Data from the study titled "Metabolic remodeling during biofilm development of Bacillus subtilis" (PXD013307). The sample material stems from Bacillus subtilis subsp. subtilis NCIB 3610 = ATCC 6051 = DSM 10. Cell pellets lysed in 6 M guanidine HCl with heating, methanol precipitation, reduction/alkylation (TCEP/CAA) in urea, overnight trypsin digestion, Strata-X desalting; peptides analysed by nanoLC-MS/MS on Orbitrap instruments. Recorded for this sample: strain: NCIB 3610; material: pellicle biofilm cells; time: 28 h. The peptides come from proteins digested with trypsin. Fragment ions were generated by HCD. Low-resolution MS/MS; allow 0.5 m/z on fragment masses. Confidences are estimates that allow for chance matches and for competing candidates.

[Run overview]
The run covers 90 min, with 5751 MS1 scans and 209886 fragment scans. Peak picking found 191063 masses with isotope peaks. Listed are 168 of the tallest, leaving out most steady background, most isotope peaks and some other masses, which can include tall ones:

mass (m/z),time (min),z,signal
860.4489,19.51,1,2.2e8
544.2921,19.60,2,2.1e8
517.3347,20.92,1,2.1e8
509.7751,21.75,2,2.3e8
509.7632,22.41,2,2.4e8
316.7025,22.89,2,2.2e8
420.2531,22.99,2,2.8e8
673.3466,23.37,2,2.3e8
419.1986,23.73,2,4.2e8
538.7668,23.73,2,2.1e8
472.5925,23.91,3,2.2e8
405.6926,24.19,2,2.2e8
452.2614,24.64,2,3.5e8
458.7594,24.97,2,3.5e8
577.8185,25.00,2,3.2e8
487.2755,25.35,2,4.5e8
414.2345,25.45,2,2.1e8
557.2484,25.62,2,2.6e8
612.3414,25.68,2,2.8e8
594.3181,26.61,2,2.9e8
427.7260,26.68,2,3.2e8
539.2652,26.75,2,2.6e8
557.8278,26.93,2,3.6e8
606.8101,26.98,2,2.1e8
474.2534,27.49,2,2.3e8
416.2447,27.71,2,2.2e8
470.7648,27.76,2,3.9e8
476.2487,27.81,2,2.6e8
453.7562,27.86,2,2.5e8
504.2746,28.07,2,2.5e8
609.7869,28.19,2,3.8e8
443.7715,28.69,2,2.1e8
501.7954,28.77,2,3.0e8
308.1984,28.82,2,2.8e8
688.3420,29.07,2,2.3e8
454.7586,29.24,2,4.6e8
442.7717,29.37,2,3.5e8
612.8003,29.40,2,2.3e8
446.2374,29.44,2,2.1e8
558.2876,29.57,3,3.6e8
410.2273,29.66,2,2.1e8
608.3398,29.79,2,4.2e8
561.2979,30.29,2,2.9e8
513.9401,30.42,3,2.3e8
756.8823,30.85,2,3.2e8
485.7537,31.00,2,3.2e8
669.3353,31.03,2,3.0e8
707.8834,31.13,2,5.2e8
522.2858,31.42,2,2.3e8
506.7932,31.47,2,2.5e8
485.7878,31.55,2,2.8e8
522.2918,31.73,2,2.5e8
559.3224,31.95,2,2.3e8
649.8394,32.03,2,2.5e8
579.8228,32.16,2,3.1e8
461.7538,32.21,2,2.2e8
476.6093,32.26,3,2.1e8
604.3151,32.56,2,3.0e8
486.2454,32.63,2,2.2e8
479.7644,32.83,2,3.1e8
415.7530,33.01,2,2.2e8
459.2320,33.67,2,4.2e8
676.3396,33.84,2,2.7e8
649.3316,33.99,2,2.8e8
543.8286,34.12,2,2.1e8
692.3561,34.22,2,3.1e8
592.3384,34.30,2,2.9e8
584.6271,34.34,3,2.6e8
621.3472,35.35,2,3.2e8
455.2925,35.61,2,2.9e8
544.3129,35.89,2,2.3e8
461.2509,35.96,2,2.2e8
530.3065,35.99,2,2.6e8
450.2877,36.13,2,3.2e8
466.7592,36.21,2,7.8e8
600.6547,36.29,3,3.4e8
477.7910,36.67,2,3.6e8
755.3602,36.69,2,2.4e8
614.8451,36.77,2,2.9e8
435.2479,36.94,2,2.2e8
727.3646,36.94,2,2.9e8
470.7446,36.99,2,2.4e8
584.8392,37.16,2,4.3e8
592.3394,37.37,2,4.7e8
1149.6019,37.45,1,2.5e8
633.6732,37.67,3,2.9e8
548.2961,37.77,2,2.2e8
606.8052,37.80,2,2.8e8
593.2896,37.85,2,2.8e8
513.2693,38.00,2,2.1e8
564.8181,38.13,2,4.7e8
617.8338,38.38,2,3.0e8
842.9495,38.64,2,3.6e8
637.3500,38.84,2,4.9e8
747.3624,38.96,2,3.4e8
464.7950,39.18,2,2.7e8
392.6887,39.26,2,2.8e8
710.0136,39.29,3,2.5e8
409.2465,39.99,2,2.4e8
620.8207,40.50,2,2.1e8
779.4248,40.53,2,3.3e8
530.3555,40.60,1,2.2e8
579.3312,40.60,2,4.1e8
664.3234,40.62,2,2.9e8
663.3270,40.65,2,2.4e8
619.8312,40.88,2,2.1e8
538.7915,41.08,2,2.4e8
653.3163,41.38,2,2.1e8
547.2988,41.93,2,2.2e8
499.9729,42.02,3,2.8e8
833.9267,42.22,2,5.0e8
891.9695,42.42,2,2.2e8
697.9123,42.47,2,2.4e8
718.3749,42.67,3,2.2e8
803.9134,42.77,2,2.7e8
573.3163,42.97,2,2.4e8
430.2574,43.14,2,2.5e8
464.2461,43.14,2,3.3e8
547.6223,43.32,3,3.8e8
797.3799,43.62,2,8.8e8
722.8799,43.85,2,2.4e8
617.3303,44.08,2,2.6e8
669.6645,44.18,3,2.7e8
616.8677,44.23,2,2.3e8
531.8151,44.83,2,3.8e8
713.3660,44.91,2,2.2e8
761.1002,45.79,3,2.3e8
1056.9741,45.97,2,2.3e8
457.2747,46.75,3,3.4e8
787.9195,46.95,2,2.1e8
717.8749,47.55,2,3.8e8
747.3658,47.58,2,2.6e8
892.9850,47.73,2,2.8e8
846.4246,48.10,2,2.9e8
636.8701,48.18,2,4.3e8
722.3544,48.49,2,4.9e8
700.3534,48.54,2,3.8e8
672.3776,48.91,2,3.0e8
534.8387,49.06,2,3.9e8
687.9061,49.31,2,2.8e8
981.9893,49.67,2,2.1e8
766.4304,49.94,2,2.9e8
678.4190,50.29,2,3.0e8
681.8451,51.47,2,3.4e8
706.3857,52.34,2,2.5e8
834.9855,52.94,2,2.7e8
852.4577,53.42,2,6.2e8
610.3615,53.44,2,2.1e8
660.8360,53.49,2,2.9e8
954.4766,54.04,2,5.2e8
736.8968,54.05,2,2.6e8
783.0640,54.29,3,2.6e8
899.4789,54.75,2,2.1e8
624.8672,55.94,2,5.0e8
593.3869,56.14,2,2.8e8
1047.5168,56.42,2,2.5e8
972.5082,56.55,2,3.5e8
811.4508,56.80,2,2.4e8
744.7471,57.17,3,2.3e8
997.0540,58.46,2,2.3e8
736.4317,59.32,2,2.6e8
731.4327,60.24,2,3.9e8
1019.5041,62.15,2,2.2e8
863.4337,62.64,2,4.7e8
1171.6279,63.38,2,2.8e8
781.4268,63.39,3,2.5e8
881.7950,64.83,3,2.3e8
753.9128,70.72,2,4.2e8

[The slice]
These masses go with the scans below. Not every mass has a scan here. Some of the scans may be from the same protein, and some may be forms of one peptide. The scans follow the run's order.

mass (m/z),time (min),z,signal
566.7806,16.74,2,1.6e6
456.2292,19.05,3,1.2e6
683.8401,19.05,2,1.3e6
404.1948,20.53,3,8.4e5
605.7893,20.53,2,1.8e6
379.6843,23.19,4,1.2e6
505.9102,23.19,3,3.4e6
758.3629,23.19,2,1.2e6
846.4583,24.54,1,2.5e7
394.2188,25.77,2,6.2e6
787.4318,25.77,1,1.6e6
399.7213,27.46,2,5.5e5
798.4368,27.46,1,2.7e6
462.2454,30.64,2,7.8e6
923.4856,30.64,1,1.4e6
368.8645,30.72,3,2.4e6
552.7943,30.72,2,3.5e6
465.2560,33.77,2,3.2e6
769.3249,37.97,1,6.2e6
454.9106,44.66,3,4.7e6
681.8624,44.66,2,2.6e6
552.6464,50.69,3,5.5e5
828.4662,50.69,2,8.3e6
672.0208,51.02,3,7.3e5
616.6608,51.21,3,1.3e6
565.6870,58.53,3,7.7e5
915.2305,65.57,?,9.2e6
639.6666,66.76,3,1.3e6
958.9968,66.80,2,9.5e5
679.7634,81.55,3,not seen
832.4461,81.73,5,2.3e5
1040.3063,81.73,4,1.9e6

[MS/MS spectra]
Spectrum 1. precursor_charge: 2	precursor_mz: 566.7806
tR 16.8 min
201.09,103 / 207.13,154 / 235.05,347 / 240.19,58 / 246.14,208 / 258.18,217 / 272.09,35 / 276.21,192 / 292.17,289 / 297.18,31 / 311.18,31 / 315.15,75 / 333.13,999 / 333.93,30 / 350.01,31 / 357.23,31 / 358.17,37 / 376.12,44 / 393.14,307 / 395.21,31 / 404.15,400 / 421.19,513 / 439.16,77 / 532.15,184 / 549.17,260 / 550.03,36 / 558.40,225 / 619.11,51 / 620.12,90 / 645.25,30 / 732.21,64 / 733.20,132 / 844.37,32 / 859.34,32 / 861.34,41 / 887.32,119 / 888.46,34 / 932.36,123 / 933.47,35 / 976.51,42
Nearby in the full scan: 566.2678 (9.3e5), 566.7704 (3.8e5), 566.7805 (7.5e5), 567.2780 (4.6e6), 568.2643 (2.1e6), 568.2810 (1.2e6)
Putative peptide: RAEQC[Carbamidomethyl]IEAR
Probability correct: 0.90
Fragment assignments: [(246.14, "y(2)"), (358.17, "y(3)-17"), (645.25, "b(5)"), (859.34, "a(7)"), (887.32, "b(7)"), (976.51, "y(8)")]

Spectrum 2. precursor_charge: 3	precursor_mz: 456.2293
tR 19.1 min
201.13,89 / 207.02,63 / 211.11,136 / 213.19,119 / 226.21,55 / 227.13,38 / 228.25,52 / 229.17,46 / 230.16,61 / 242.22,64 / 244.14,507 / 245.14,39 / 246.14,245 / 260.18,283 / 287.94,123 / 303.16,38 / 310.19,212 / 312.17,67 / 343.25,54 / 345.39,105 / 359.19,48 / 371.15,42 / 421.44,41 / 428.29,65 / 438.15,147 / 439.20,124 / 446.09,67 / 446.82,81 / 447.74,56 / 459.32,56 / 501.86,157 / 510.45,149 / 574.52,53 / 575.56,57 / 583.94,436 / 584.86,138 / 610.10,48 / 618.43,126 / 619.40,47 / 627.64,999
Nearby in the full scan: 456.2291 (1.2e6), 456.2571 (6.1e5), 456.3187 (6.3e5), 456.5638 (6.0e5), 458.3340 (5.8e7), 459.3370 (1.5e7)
Putative peptide: ISFQSDDDRKR
Probability correct: 0.99
Fragment assignments: [(201.13, "b(2)"), (287.94, "y(4)^2"), (303.16, "y(2)"), (345.39, "y(5)^2"), (510.45, "y(8)^2"), (583.94, "y(9)^2"), (618.43, "y(10)-18^2"), (627.64, "y(10)^2")]

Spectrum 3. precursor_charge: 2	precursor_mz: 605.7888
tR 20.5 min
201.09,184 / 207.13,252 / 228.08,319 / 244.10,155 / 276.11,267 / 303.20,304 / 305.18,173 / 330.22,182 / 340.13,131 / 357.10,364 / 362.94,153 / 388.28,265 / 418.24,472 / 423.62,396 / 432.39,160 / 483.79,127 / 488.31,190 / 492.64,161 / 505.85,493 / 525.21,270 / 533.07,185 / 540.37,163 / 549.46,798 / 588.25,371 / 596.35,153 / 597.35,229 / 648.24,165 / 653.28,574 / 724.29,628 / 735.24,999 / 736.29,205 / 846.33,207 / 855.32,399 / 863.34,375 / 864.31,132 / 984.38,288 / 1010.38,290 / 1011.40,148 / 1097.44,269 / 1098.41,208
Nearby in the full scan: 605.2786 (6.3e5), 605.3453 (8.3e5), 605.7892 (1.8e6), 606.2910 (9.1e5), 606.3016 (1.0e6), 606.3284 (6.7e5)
Against scan 2, the neutral mass is about 156.10 Da lighter. Recurring here: scan 2's b(2). Shifted by that mass, divided by the ion's charge: scan 2's y(8)^2 to 432.39 (y(7)^2 here), y(9)^2 to 505.85 (y(8)^2 here), y(10)^2 to 549.46 (y(9)^2 here).
Putative peptide: ISFQSDDDRK
Probability correct: 0.99
Fragment assignments: [(201.09, "b(2)"), (303.20, "y(2)"), (330.22, "b(3)-18"), (418.24, "y(3)"), (432.39, "y(7)^2"), (505.85, "y(8)^2"), (540.37, "y(9)-18^2"), (549.46, "y(9)^2"), (648.24, "y(5)"), (735.24, "y(6)"), (736.29, "y(6) 13C"), (846.33, "y(7)-17"), (863.34, "y(7)"), (864.31, "y(7) 13C"), (1010.38, "y(8)"), (1011.40, "y(8) 13C"), (1097.44, "y(9)"), (1098.41, "y(9) 13C")]

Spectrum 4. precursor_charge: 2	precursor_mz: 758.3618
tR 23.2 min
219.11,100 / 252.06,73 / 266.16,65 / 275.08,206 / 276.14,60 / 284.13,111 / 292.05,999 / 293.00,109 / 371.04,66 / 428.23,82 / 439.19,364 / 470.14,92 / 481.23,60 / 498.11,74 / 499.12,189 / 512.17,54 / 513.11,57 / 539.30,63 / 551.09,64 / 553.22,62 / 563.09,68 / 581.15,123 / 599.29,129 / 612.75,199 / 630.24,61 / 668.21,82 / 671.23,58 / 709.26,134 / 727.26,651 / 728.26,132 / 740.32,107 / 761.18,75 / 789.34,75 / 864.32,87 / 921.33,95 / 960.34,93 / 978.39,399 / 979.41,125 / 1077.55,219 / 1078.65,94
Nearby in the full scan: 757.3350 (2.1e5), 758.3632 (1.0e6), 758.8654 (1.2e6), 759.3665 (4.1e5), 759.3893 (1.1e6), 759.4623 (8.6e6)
Putative peptide: YQFVGGHPMAGSHK
Probability correct: 0.99
Fragment assignments: [(266.16, "y(2)-18"), (275.08, "b(2)-17"), (284.13, "y(2)"), (292.05, "b(2)"), (371.04, "y(3)"), (428.23, "y(4)"), (439.19, "b(3)"), (481.23, "y(5)-18"), (499.12, "y(5)"), (539.30, "y(11)^2"), (612.75, "y(12)^2"), (630.24, "y(6)"), (709.26, "y(7)-18"), (727.26, "y(7)"), (728.26, "y(7) 13C"), (789.34, "b(7)"), (864.32, "y(8)"), (921.33, "y(9)"), (960.34, "y(10)-18"), (978.39, "y(10)"), (979.41, "y(10) 13C"), (1077.55, "y(11)"), (1078.65, "y(11) 13C")]

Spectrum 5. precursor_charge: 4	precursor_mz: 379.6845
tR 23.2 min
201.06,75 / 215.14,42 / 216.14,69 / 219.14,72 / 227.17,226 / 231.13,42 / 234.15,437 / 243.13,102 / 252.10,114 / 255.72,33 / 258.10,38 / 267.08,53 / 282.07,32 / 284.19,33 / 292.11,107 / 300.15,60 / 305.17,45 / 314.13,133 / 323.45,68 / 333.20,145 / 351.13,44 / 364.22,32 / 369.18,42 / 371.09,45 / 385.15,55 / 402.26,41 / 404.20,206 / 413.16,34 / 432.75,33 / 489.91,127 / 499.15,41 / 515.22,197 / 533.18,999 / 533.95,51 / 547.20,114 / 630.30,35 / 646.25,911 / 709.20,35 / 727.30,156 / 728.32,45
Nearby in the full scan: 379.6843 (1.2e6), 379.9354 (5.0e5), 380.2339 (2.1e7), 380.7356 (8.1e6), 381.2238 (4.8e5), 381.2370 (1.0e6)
Same neutral mass as scan 4, at another charge and at about the same time. The peaks in common include scan 4's b(2), y(2), y(3), y(5), y(6) and y(7).
Putative peptide: YQFVGGHPMAGSHK
Probability correct: 0.90
Fragment assignments: [(243.13, "y(7)^3"), (267.08, "y(2)-17"), (284.19, "y(2)"), (292.11, "b(2)"), (364.22, "y(7)^2"), (371.09, "y(3)"), (432.75, "y(8)^2"), (489.91, "y(10)^2"), (499.15, "y(5)"), (630.30, "y(6)"), (727.30, "y(7)"), (728.32, "y(7) 13C")]

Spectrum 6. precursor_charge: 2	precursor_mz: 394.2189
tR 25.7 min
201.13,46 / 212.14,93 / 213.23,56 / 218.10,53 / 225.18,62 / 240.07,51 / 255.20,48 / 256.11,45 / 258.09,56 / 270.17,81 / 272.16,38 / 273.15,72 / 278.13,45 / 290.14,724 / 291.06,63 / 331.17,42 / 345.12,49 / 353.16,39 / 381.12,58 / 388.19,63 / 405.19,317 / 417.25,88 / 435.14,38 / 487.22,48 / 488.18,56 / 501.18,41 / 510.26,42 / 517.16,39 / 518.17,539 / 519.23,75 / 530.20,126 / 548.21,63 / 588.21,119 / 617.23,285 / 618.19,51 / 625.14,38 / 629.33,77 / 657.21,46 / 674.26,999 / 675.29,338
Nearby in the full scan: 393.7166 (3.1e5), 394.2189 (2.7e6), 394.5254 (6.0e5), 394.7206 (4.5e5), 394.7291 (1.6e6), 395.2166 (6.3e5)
Putative peptide: LGVIDDR
Probability correct: 0.99
Fragment assignments: [(270.17, "b(3)"), (272.16, "y(2)-18"), (273.15, "y(2)-17"), (290.14, "y(2)"), (388.19, "y(3)-17"), (405.19, "y(3)"), (501.18, "y(4)-17"), (518.17, "y(4)"), (519.23, "y(4) 13C"), (617.23, "y(5)"), (618.19, "y(5) 13C"), (674.26, "y(6)"), (675.29, "y(6) 13C")]

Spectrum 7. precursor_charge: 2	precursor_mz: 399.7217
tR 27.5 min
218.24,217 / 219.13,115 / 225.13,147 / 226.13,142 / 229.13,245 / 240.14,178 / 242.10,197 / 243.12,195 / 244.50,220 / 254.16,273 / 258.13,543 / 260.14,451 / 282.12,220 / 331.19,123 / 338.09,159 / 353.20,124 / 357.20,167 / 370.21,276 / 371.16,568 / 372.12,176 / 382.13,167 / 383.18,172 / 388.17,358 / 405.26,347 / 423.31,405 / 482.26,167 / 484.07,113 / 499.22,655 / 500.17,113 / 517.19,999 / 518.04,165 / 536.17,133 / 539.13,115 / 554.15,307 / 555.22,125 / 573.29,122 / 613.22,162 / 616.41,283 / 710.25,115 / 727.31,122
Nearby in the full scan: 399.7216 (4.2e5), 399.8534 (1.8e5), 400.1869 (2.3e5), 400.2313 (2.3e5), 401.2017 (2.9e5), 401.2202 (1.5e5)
Putative peptide: [Gln->pyro-Glu]-QAVEQLK
Probability correct: 0.99
Fragment assignments: [(242.10, "y(2)-18"), (254.16, "a(3)"), (260.14, "y(2)"), (282.12, "b(3)"), (370.21, "y(3)-18"), (371.16, "y(3)-17"), (372.12, "y(3)-17 13C"), (383.18, "a(4)"), (388.17, "y(3)"), (517.19, "y(4)"), (518.04, "y(4) 13C"), (539.13, "b(5)"), (616.41, "y(5)")]

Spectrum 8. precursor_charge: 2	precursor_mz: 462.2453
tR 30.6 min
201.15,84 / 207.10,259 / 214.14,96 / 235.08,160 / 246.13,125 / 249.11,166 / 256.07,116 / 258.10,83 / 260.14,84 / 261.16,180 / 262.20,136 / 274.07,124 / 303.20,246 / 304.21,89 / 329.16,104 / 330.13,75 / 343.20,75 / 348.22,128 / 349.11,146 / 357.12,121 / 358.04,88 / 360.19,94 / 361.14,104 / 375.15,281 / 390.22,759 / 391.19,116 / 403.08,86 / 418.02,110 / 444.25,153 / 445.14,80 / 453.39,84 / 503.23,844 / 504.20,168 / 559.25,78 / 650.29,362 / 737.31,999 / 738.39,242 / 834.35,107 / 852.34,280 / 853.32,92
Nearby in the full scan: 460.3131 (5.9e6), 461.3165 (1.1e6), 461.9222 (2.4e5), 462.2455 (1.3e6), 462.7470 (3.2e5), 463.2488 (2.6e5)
Putative peptide: ADSFISGVK
Probability correct: 0.99
Fragment assignments: [(246.13, "y(2)"), (256.07, "b(3)-18"), (274.07, "b(3)"), (303.20, "y(3)"), (390.22, "y(4)"), (391.19, "y(4) 13C"), (403.08, "b(4)-18"), (453.39, "precursor-18^2"), (503.23, "y(5)"), (504.20, "y(5) 13C"), (650.29, "y(6)"), (737.31, "y(7)"), (738.39, "y(7) 13C"), (834.35, "y(8)-18"), (852.34, "y(8)"), (853.32, "y(8) 13C")]

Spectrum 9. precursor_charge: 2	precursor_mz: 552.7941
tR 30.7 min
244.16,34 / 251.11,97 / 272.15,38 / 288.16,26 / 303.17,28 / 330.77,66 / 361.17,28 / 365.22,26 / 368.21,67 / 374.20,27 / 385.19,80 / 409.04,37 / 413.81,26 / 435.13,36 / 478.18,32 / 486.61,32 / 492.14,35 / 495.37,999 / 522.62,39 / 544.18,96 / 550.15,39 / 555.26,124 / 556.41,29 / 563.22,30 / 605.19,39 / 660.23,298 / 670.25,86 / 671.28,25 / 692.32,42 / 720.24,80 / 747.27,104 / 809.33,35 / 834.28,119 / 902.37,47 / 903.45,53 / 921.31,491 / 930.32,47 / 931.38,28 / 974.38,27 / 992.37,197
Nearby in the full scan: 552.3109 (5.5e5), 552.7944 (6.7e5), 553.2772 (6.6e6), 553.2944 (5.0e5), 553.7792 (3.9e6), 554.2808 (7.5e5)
Putative peptide: DYRDGLPLR
Probability correct: 0.99
Fragment assignments: [(251.11, "a(2)"), (288.16, "y(2)"), (368.21, "y(3)-17"), (385.19, "y(3)"), (413.81, "y(7)^2"), (435.13, "b(3)"), (495.37, "y(8)^2"), (550.15, "b(4)"), (555.26, "y(5)"), (556.41, "y(5) 13C"), (670.25, "y(6)"), (671.28, "y(6) 13C"), (692.32, "a(6)"), (720.24, "b(6)"), (809.33, "y(7)-17"), (902.37, "a(8)"), (930.32, "b(8)"), (931.38, "b(8) 13C")]

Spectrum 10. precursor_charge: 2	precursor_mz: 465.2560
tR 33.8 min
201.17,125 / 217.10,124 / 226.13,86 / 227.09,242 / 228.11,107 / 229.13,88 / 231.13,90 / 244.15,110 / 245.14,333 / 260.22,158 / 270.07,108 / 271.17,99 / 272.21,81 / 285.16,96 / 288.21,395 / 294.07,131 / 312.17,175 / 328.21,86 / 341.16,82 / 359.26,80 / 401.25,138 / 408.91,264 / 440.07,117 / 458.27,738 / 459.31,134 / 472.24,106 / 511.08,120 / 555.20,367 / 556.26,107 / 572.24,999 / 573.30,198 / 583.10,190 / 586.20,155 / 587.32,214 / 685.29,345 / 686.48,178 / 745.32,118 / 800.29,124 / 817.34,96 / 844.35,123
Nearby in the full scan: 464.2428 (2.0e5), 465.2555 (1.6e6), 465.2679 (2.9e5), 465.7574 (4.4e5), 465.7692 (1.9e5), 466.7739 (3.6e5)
Putative peptide: EDINGILR
Probability correct: 0.98
Fragment assignments: [(217.10, "a(2)"), (227.09, "b(2)-18"), (245.14, "b(2)"), (270.07, "y(2)-18"), (288.21, "y(2)"), (401.25, "y(3)"), (458.27, "y(4)"), (459.31, "y(4) 13C"), (472.24, "b(4)"), (511.08, "b(5)-18"), (572.24, "y(5)"), (573.30, "y(5) 13C"), (685.29, "y(6)"), (686.48, "y(6) 13C"), (800.29, "y(7)")]

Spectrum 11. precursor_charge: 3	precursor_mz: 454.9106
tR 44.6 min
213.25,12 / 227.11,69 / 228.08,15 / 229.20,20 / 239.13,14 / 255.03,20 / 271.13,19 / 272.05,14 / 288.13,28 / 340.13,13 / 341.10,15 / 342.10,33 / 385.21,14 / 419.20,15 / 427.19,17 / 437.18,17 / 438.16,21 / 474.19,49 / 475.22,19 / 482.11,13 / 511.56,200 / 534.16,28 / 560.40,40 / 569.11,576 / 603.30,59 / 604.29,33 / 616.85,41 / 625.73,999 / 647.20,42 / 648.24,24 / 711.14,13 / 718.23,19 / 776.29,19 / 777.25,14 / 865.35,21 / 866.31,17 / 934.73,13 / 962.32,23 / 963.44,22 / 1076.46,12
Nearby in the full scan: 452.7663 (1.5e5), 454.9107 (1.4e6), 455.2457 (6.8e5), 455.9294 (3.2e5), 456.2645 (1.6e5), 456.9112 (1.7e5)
Putative peptide: ILDRFDEWIR
Probability correct: 0.99
Fragment assignments: [(227.11, "b(2)"), (288.13, "y(2)"), (342.10, "b(3)"), (474.19, "y(3)"), (475.22, "y(3) 13C"), (511.56, "y(7)^2"), (569.11, "y(8)^2"), (603.30, "y(4)"), (625.73, "y(9)^2"), (865.35, "y(6)")]

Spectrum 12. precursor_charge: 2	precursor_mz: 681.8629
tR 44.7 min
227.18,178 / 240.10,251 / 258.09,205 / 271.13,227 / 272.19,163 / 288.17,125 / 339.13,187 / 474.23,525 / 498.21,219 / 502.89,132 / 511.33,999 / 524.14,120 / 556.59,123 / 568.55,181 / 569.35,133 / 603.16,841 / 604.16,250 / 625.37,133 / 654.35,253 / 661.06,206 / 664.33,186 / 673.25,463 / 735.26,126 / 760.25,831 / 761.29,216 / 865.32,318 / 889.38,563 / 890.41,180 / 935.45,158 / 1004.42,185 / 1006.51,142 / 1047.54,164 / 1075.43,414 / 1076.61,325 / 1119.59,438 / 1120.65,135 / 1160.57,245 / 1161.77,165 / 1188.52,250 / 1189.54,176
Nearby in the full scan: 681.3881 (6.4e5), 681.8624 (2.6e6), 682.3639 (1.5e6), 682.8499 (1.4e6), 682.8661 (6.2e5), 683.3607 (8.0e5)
The same neutral mass as scan 11, at another charge and at about the same time. Recurring here: scan 11's b(2), y(2), y(3), y(4), y(6), y(7)^2 and y(9)^2.
Putative peptide: ILDRFDEWIR
Probability correct: 0.99
Fragment assignments: [(227.18, "b(2)"), (271.13, "y(2)-17"), (288.17, "y(2)"), (474.23, "y(3)"), (498.21, "b(4)"), (511.33, "y(7)^2"), (603.16, "y(4)"), (604.16, "y(4) 13C"), (625.37, "y(9)^2"), (673.25, "precursor-18^2"), (760.25, "b(6)"), (761.29, "b(6) 13C"), (865.32, "y(6)"), (889.38, "b(7)"), (890.41, "b(7) 13C"), (1004.42, "y(7)-17"), (1075.43, "b(8)"), (1076.61, "b(8) 13C"), (1160.57, "a(9)"), (1188.52, "b(9)"), (1189.54, "b(9) 13C")]

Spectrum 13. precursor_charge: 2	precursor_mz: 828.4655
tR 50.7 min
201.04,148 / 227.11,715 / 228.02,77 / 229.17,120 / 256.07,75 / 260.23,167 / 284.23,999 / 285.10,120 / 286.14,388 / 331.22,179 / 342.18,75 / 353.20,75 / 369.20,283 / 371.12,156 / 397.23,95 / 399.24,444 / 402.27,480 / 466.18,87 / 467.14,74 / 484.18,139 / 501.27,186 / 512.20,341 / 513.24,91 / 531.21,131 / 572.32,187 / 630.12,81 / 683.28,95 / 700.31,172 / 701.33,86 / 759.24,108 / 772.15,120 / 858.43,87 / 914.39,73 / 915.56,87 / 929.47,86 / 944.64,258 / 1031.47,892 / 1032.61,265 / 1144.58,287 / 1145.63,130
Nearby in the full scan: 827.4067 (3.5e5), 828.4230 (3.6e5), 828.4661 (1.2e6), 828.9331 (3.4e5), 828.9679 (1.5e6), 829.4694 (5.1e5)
Putative peptide: IIGIDISDEQAVAALK
Probability correct: 0.99
Fragment assignments: [(227.11, "b(2)"), (256.07, "a(3)"), (260.23, "y(2)"), (284.23, "b(3)"), (331.22, "y(3)"), (369.20, "a(4)"), (397.23, "b(4)"), (402.27, "y(4)"), (484.18, "a(5) or y(5)-17"), (501.27, "y(5)"), (512.20, "b(5)"), (513.24, "b(5) 13C"), (572.32, "y(6)"), (683.28, "y(7)-17"), (700.31, "y(7)"), (701.33, "y(7) 13C"), (772.15, "y(15)^2"), (1031.47, "y(10)"), (1032.61, "y(10) 13C"), (1144.58, "y(11)"), (1145.63, "y(11) 13C")]

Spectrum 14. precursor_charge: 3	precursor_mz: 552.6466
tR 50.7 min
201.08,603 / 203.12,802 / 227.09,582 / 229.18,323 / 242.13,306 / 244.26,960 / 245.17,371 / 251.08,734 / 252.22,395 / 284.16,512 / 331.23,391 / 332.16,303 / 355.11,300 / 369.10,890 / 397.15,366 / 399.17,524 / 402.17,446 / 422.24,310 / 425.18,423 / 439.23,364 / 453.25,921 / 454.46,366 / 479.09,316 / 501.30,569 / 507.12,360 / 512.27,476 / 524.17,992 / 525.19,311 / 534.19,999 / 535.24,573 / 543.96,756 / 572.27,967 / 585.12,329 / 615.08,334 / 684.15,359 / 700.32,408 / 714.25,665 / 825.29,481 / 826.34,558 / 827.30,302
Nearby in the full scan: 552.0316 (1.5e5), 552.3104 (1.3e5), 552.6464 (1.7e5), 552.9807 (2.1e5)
The same neutral mass as scan 13, at another charge and at about the same time. Shared peaks include that scan's b(3), b(4), b(5), y(3), y(4), y(5), y(6) and y(7).
Putative peptide: IIGIDISDEQAVAALK
Probability correct: 0.99
Fragment assignments: [(227.09, "b(2)"), (242.13, "y(2)-18"), (284.16, "b(3)"), (331.23, "y(3)"), (397.15, "b(4)"), (402.17, "y(4)"), (501.30, "y(5)"), (512.27, "b(5)"), (572.27, "y(6)"), (700.32, "y(7)")]

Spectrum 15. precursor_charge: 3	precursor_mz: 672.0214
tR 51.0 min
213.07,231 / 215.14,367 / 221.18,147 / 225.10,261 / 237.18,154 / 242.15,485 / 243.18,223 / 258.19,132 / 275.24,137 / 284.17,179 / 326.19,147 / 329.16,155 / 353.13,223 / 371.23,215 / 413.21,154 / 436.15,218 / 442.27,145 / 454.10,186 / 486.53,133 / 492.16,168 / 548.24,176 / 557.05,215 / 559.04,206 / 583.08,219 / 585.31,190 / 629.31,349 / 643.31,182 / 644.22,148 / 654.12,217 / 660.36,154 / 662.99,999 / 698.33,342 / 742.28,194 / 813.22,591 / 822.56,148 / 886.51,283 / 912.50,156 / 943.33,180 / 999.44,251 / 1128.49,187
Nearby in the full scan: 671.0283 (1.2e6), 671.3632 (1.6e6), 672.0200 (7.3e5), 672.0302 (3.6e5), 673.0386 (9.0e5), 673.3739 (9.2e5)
Putative peptide: ELQTFAPDLSVALHYGPR
Probability correct: 0.99
Fragment assignments: [(215.14, "a(2)"), (225.10, "b(2)-18"), (329.16, "y(3)"), (353.13, "b(3)-18"), (371.23, "b(3)"), (442.27, "y(12)^3"), (454.10, "b(4)-18"), (492.16, "y(4)"), (557.05, "y(10)^2"), (629.31, "y(5)"), (662.99, "y(12)^2"), (698.33, "y(13)^2"), (742.28, "y(6)"), (813.22, "y(7)"), (822.56, "y(15)^2"), (886.51, "y(16)^2"), (912.50, "y(8)"), (943.33, "y(17)^2"), (999.44, "y(9)")]

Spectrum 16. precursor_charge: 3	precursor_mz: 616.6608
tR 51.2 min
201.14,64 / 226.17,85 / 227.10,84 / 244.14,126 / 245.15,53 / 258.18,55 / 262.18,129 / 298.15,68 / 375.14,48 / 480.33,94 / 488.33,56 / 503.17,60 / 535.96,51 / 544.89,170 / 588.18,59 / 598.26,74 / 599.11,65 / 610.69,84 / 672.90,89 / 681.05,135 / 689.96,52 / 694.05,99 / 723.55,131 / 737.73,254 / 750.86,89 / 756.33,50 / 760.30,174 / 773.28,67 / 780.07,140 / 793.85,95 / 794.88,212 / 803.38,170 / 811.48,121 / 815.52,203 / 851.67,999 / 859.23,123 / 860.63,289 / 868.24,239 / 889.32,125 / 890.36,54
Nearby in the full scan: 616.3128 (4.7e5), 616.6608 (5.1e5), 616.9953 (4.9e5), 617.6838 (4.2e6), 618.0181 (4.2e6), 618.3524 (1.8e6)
Against scan 12, the neutral mass is about 485.25 Da heavier. The peaks in common include that scan's b(6) and b(7). Moved by the same mass, divided by the ion's charge: scan 12's y(2) to 773.28 (y(6) here), y(9)^2 to 868.24 (y(13)^2 here).
Putative peptide: ILDRFDEWIREIDK
Probability correct: 0.99
Fragment assignments: [(244.14, "y(2)-18"), (262.18, "y(2)"), (375.14, "y(3)"), (480.33, "y(7)^2 or b(4)-18"), (503.17, "y(11)^3"), (544.89, "y(8)^2"), (610.69, "precursor-18^3"), (672.90, "b(10)^2"), (737.73, "b(11)^2"), (756.33, "y(6)-17"), (760.30, "b(6)"), (773.28, "y(6)"), (793.85, "b(12)^2"), (811.48, "y(12)^2"), (851.67, "b(13)^2"), (868.24, "y(13)^2"), (889.32, "b(7)"), (890.36, "b(7) 13C")]

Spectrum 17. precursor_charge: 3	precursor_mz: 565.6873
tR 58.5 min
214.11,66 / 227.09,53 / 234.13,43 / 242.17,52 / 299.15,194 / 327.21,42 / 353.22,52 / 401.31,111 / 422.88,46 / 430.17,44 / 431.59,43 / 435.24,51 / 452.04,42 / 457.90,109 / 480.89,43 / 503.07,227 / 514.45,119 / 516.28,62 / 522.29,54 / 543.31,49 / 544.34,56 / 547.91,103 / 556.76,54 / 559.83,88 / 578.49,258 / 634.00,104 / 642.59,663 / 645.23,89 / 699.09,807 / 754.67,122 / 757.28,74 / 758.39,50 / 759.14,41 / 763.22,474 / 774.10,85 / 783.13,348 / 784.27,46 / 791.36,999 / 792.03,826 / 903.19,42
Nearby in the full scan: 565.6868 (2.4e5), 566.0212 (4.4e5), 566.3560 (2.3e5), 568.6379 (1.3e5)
Putative peptide: IGQLQQLIRPFLLR
Probability correct: 0.99
Fragment assignments: [(299.15, "b(3)"), (401.31, "y(3) or y(6)^2"), (457.90, "y(7)^2"), (514.45, "y(8)^2"), (559.83, "precursor-18^3"), (578.49, "y(9)^2"), (642.59, "y(10)^2"), (645.23, "y(5)"), (699.09, "y(11)^2"), (763.22, "y(12)^2"), (791.36, "y(13)^2")]

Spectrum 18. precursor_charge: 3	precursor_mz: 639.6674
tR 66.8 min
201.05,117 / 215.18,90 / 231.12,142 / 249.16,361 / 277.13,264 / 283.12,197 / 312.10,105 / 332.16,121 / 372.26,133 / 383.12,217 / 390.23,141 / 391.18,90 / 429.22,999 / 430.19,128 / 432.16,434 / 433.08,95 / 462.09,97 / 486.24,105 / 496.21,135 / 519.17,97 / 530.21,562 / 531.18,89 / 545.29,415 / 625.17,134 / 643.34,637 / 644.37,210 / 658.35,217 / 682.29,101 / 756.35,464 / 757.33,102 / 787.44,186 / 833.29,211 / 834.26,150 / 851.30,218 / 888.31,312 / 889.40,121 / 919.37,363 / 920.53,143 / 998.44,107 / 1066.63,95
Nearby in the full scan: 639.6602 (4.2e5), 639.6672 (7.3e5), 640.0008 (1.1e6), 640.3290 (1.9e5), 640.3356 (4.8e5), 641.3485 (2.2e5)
Putative peptide: EFLFENAFYILTPGQK
Probability correct: 0.99
Fragment assignments: [(215.18, "y(4)^2"), (249.16, "a(2)"), (277.13, "b(2)"), (332.16, "y(3)"), (390.23, "b(3)"), (429.22, "y(4)"), (430.19, "y(4) 13C"), (519.17, "b(4)-18"), (530.21, "y(5)"), (531.18, "y(5) 13C"), (643.34, "y(6)"), (644.37, "y(6) 13C"), (756.35, "y(7)"), (757.33, "y(7) 13C"), (833.29, "b(7)-18"), (851.30, "b(7)"), (919.37, "y(8)"), (920.53, "y(8) 13C"), (998.44, "b(8)"), (1066.63, "y(9)")]

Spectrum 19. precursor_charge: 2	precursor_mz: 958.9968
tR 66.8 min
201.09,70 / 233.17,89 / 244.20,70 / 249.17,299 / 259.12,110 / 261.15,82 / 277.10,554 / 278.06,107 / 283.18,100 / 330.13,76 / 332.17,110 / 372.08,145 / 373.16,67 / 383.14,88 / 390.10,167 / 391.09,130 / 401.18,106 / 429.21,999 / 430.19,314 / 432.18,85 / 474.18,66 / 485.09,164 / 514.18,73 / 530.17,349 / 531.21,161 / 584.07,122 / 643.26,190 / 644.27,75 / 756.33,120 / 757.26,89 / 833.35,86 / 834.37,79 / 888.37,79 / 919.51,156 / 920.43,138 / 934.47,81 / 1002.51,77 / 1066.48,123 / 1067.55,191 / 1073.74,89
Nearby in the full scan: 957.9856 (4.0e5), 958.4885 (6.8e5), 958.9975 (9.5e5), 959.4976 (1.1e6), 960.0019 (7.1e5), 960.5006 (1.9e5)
Same neutral mass as scan 18, in a different charge state and at about the same time. The peaks in common include that scan's b(3), y(3), y(4), y(5), y(6), y(7), y(8) and y(9).
Putative peptide: EFLFENAFYILTPGQK
Probability correct: 0.99
Fragment assignments: [(249.17, "a(2)"), (259.12, "b(2)-18"), (277.10, "b(2)"), (332.17, "y(3)"), (372.08, "b(3)-18"), (390.10, "b(3)"), (429.21, "y(4)"), (430.19, "y(4) 13C"), (530.17, "y(5)"), (531.21, "y(5) 13C"), (643.26, "y(6)"), (644.27, "y(6) 13C"), (756.33, "y(7)"), (833.35, "b(7)-18"), (919.51, "y(8)"), (1066.48, "y(9)")]

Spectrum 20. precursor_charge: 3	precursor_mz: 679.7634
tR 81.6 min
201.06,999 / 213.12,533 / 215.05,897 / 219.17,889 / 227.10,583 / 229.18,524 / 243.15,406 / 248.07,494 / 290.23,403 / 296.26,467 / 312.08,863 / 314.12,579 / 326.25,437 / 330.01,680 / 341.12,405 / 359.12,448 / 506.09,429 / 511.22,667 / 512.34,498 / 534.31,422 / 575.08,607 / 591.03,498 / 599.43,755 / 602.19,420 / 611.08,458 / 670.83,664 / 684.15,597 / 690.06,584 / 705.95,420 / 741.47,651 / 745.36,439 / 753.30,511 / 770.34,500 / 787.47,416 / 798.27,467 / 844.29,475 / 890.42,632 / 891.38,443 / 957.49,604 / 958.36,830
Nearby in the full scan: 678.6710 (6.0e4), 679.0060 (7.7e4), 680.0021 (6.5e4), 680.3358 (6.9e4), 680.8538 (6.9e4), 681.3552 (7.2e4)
Putative peptide: DTILLAGLGLIGGSIALAIKK
Probability correct: 0.90
Fragment assignments: [(330.01, "b(3)"), (684.15, "b(7)"), (705.95, "y(15)^2"), (741.47, "y(16)^2"), (798.27, "y(17)^2"), (957.49, "y(10)")]

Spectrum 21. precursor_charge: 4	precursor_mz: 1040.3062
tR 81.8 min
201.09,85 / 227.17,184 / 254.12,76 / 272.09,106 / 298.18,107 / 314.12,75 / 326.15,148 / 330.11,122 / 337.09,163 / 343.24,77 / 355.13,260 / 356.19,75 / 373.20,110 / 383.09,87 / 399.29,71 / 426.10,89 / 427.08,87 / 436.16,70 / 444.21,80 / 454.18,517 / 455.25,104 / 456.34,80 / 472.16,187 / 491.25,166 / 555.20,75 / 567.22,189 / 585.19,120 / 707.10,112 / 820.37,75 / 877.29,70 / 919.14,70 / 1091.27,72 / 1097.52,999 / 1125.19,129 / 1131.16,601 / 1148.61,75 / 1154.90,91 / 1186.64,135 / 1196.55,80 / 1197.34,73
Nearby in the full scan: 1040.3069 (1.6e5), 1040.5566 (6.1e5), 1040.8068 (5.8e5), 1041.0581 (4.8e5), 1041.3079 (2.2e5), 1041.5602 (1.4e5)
Putative peptide: EAATVIIATPVEQTLVMLEELAHSGIEHELLITDVGSTK
Probability correct: 0.90
Fragment assignments: [(201.09, "b(2)"), (254.12, "b(3)-18"), (272.09, "b(3)"), (355.13, "b(4)-18"), (356.19, "b(4)-18 13C"), (373.20, "b(4)"), (444.21, "a(5)"), (454.18, "b(5)-18"), (455.25, "b(5)-18 13C"), (472.16, "b(5)"), (491.25, "y(5)"), (567.22, "b(6)-18"), (585.19, "b(6)"), (820.37, "y(8)"), (1196.55, "y(22)^2")]

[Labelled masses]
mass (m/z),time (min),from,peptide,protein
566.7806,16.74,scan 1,RAEQC[Carbamidomethyl]IEAR,tyrA
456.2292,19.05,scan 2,ISFQSDDDRKR,tyrA
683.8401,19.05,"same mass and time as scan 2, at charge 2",ISFQSDDDRKR,tyrA
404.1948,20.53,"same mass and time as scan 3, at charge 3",ISFQSDDDRK,tyrA
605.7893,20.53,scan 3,ISFQSDDDRK,tyrA
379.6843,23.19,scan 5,YQFVGGHPMAGSHK,tyrA
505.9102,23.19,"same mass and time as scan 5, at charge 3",YQFVGGHPMAGSHK,tyrA
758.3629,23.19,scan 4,YQFVGGHPMAGSHK,tyrA
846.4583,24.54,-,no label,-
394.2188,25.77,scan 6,LGVIDDR,tyrA
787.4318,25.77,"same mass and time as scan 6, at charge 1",LGVIDDR,tyrA
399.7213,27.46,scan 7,[Gln->pyro-Glu]-QAVEQLK,tyrA
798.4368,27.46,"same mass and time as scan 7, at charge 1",[Gln->pyro-Glu]-QAVEQLK,tyrA
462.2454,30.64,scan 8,ADSFISGVK,tyrA
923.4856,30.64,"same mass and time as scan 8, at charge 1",ADSFISGVK,tyrA
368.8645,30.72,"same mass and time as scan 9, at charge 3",DYRDGLPLR,tyrA
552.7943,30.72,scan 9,DYRDGLPLR,tyrA
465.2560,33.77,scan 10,EDINGILR,tyrA
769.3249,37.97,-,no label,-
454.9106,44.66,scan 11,ILDRFDEWIR,tyrA
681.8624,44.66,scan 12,ILDRFDEWIR,tyrA
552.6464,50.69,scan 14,IIGIDISDEQAVAALK,tyrA
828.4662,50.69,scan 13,IIGIDISDEQAVAALK,tyrA
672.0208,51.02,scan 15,ELQTFAPDLSVALHYGPR,ywqA
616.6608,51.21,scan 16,ILDRFDEWIREIDK,tyrA
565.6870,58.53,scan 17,IGQLQQLIRPFLLR,ywqA
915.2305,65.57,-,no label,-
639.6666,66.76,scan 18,EFLFENAFYILTPGQK,tyrA
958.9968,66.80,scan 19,EFLFENAFYILTPGQK,tyrA
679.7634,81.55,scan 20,DTILLAGLGLIGGSIALAIKK,tyrA
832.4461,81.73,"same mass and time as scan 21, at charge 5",EAATVIIATPVEQTLVMLEELAHSGIEHELLITDVGSTK,tyrA
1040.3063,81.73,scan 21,EAATVIIATPVEQTLVMLEELAHSGIEHELLITDVGSTK,tyrA

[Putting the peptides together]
- Scans 1, 2, 3, 4, 5, 6, 7, 8, 9, 10, 11, 12, 13, 14, 16, 18, 19, 20 and 21: 15 peptides of Prephenate dehydrogenase (tyrA, P20692). These scans cover residues 6-26, 33-103, 118-131, 139-154, 158-164, 247-260, 282-290 and 336-362 of its 371 residues.
- Scans 15 and 17: 2 peptides of Putative ATP-dependent helicase/translocase YwqA (ywqA, P94593). These scans cover residues 517-534 and 650-663 of its 922 residues.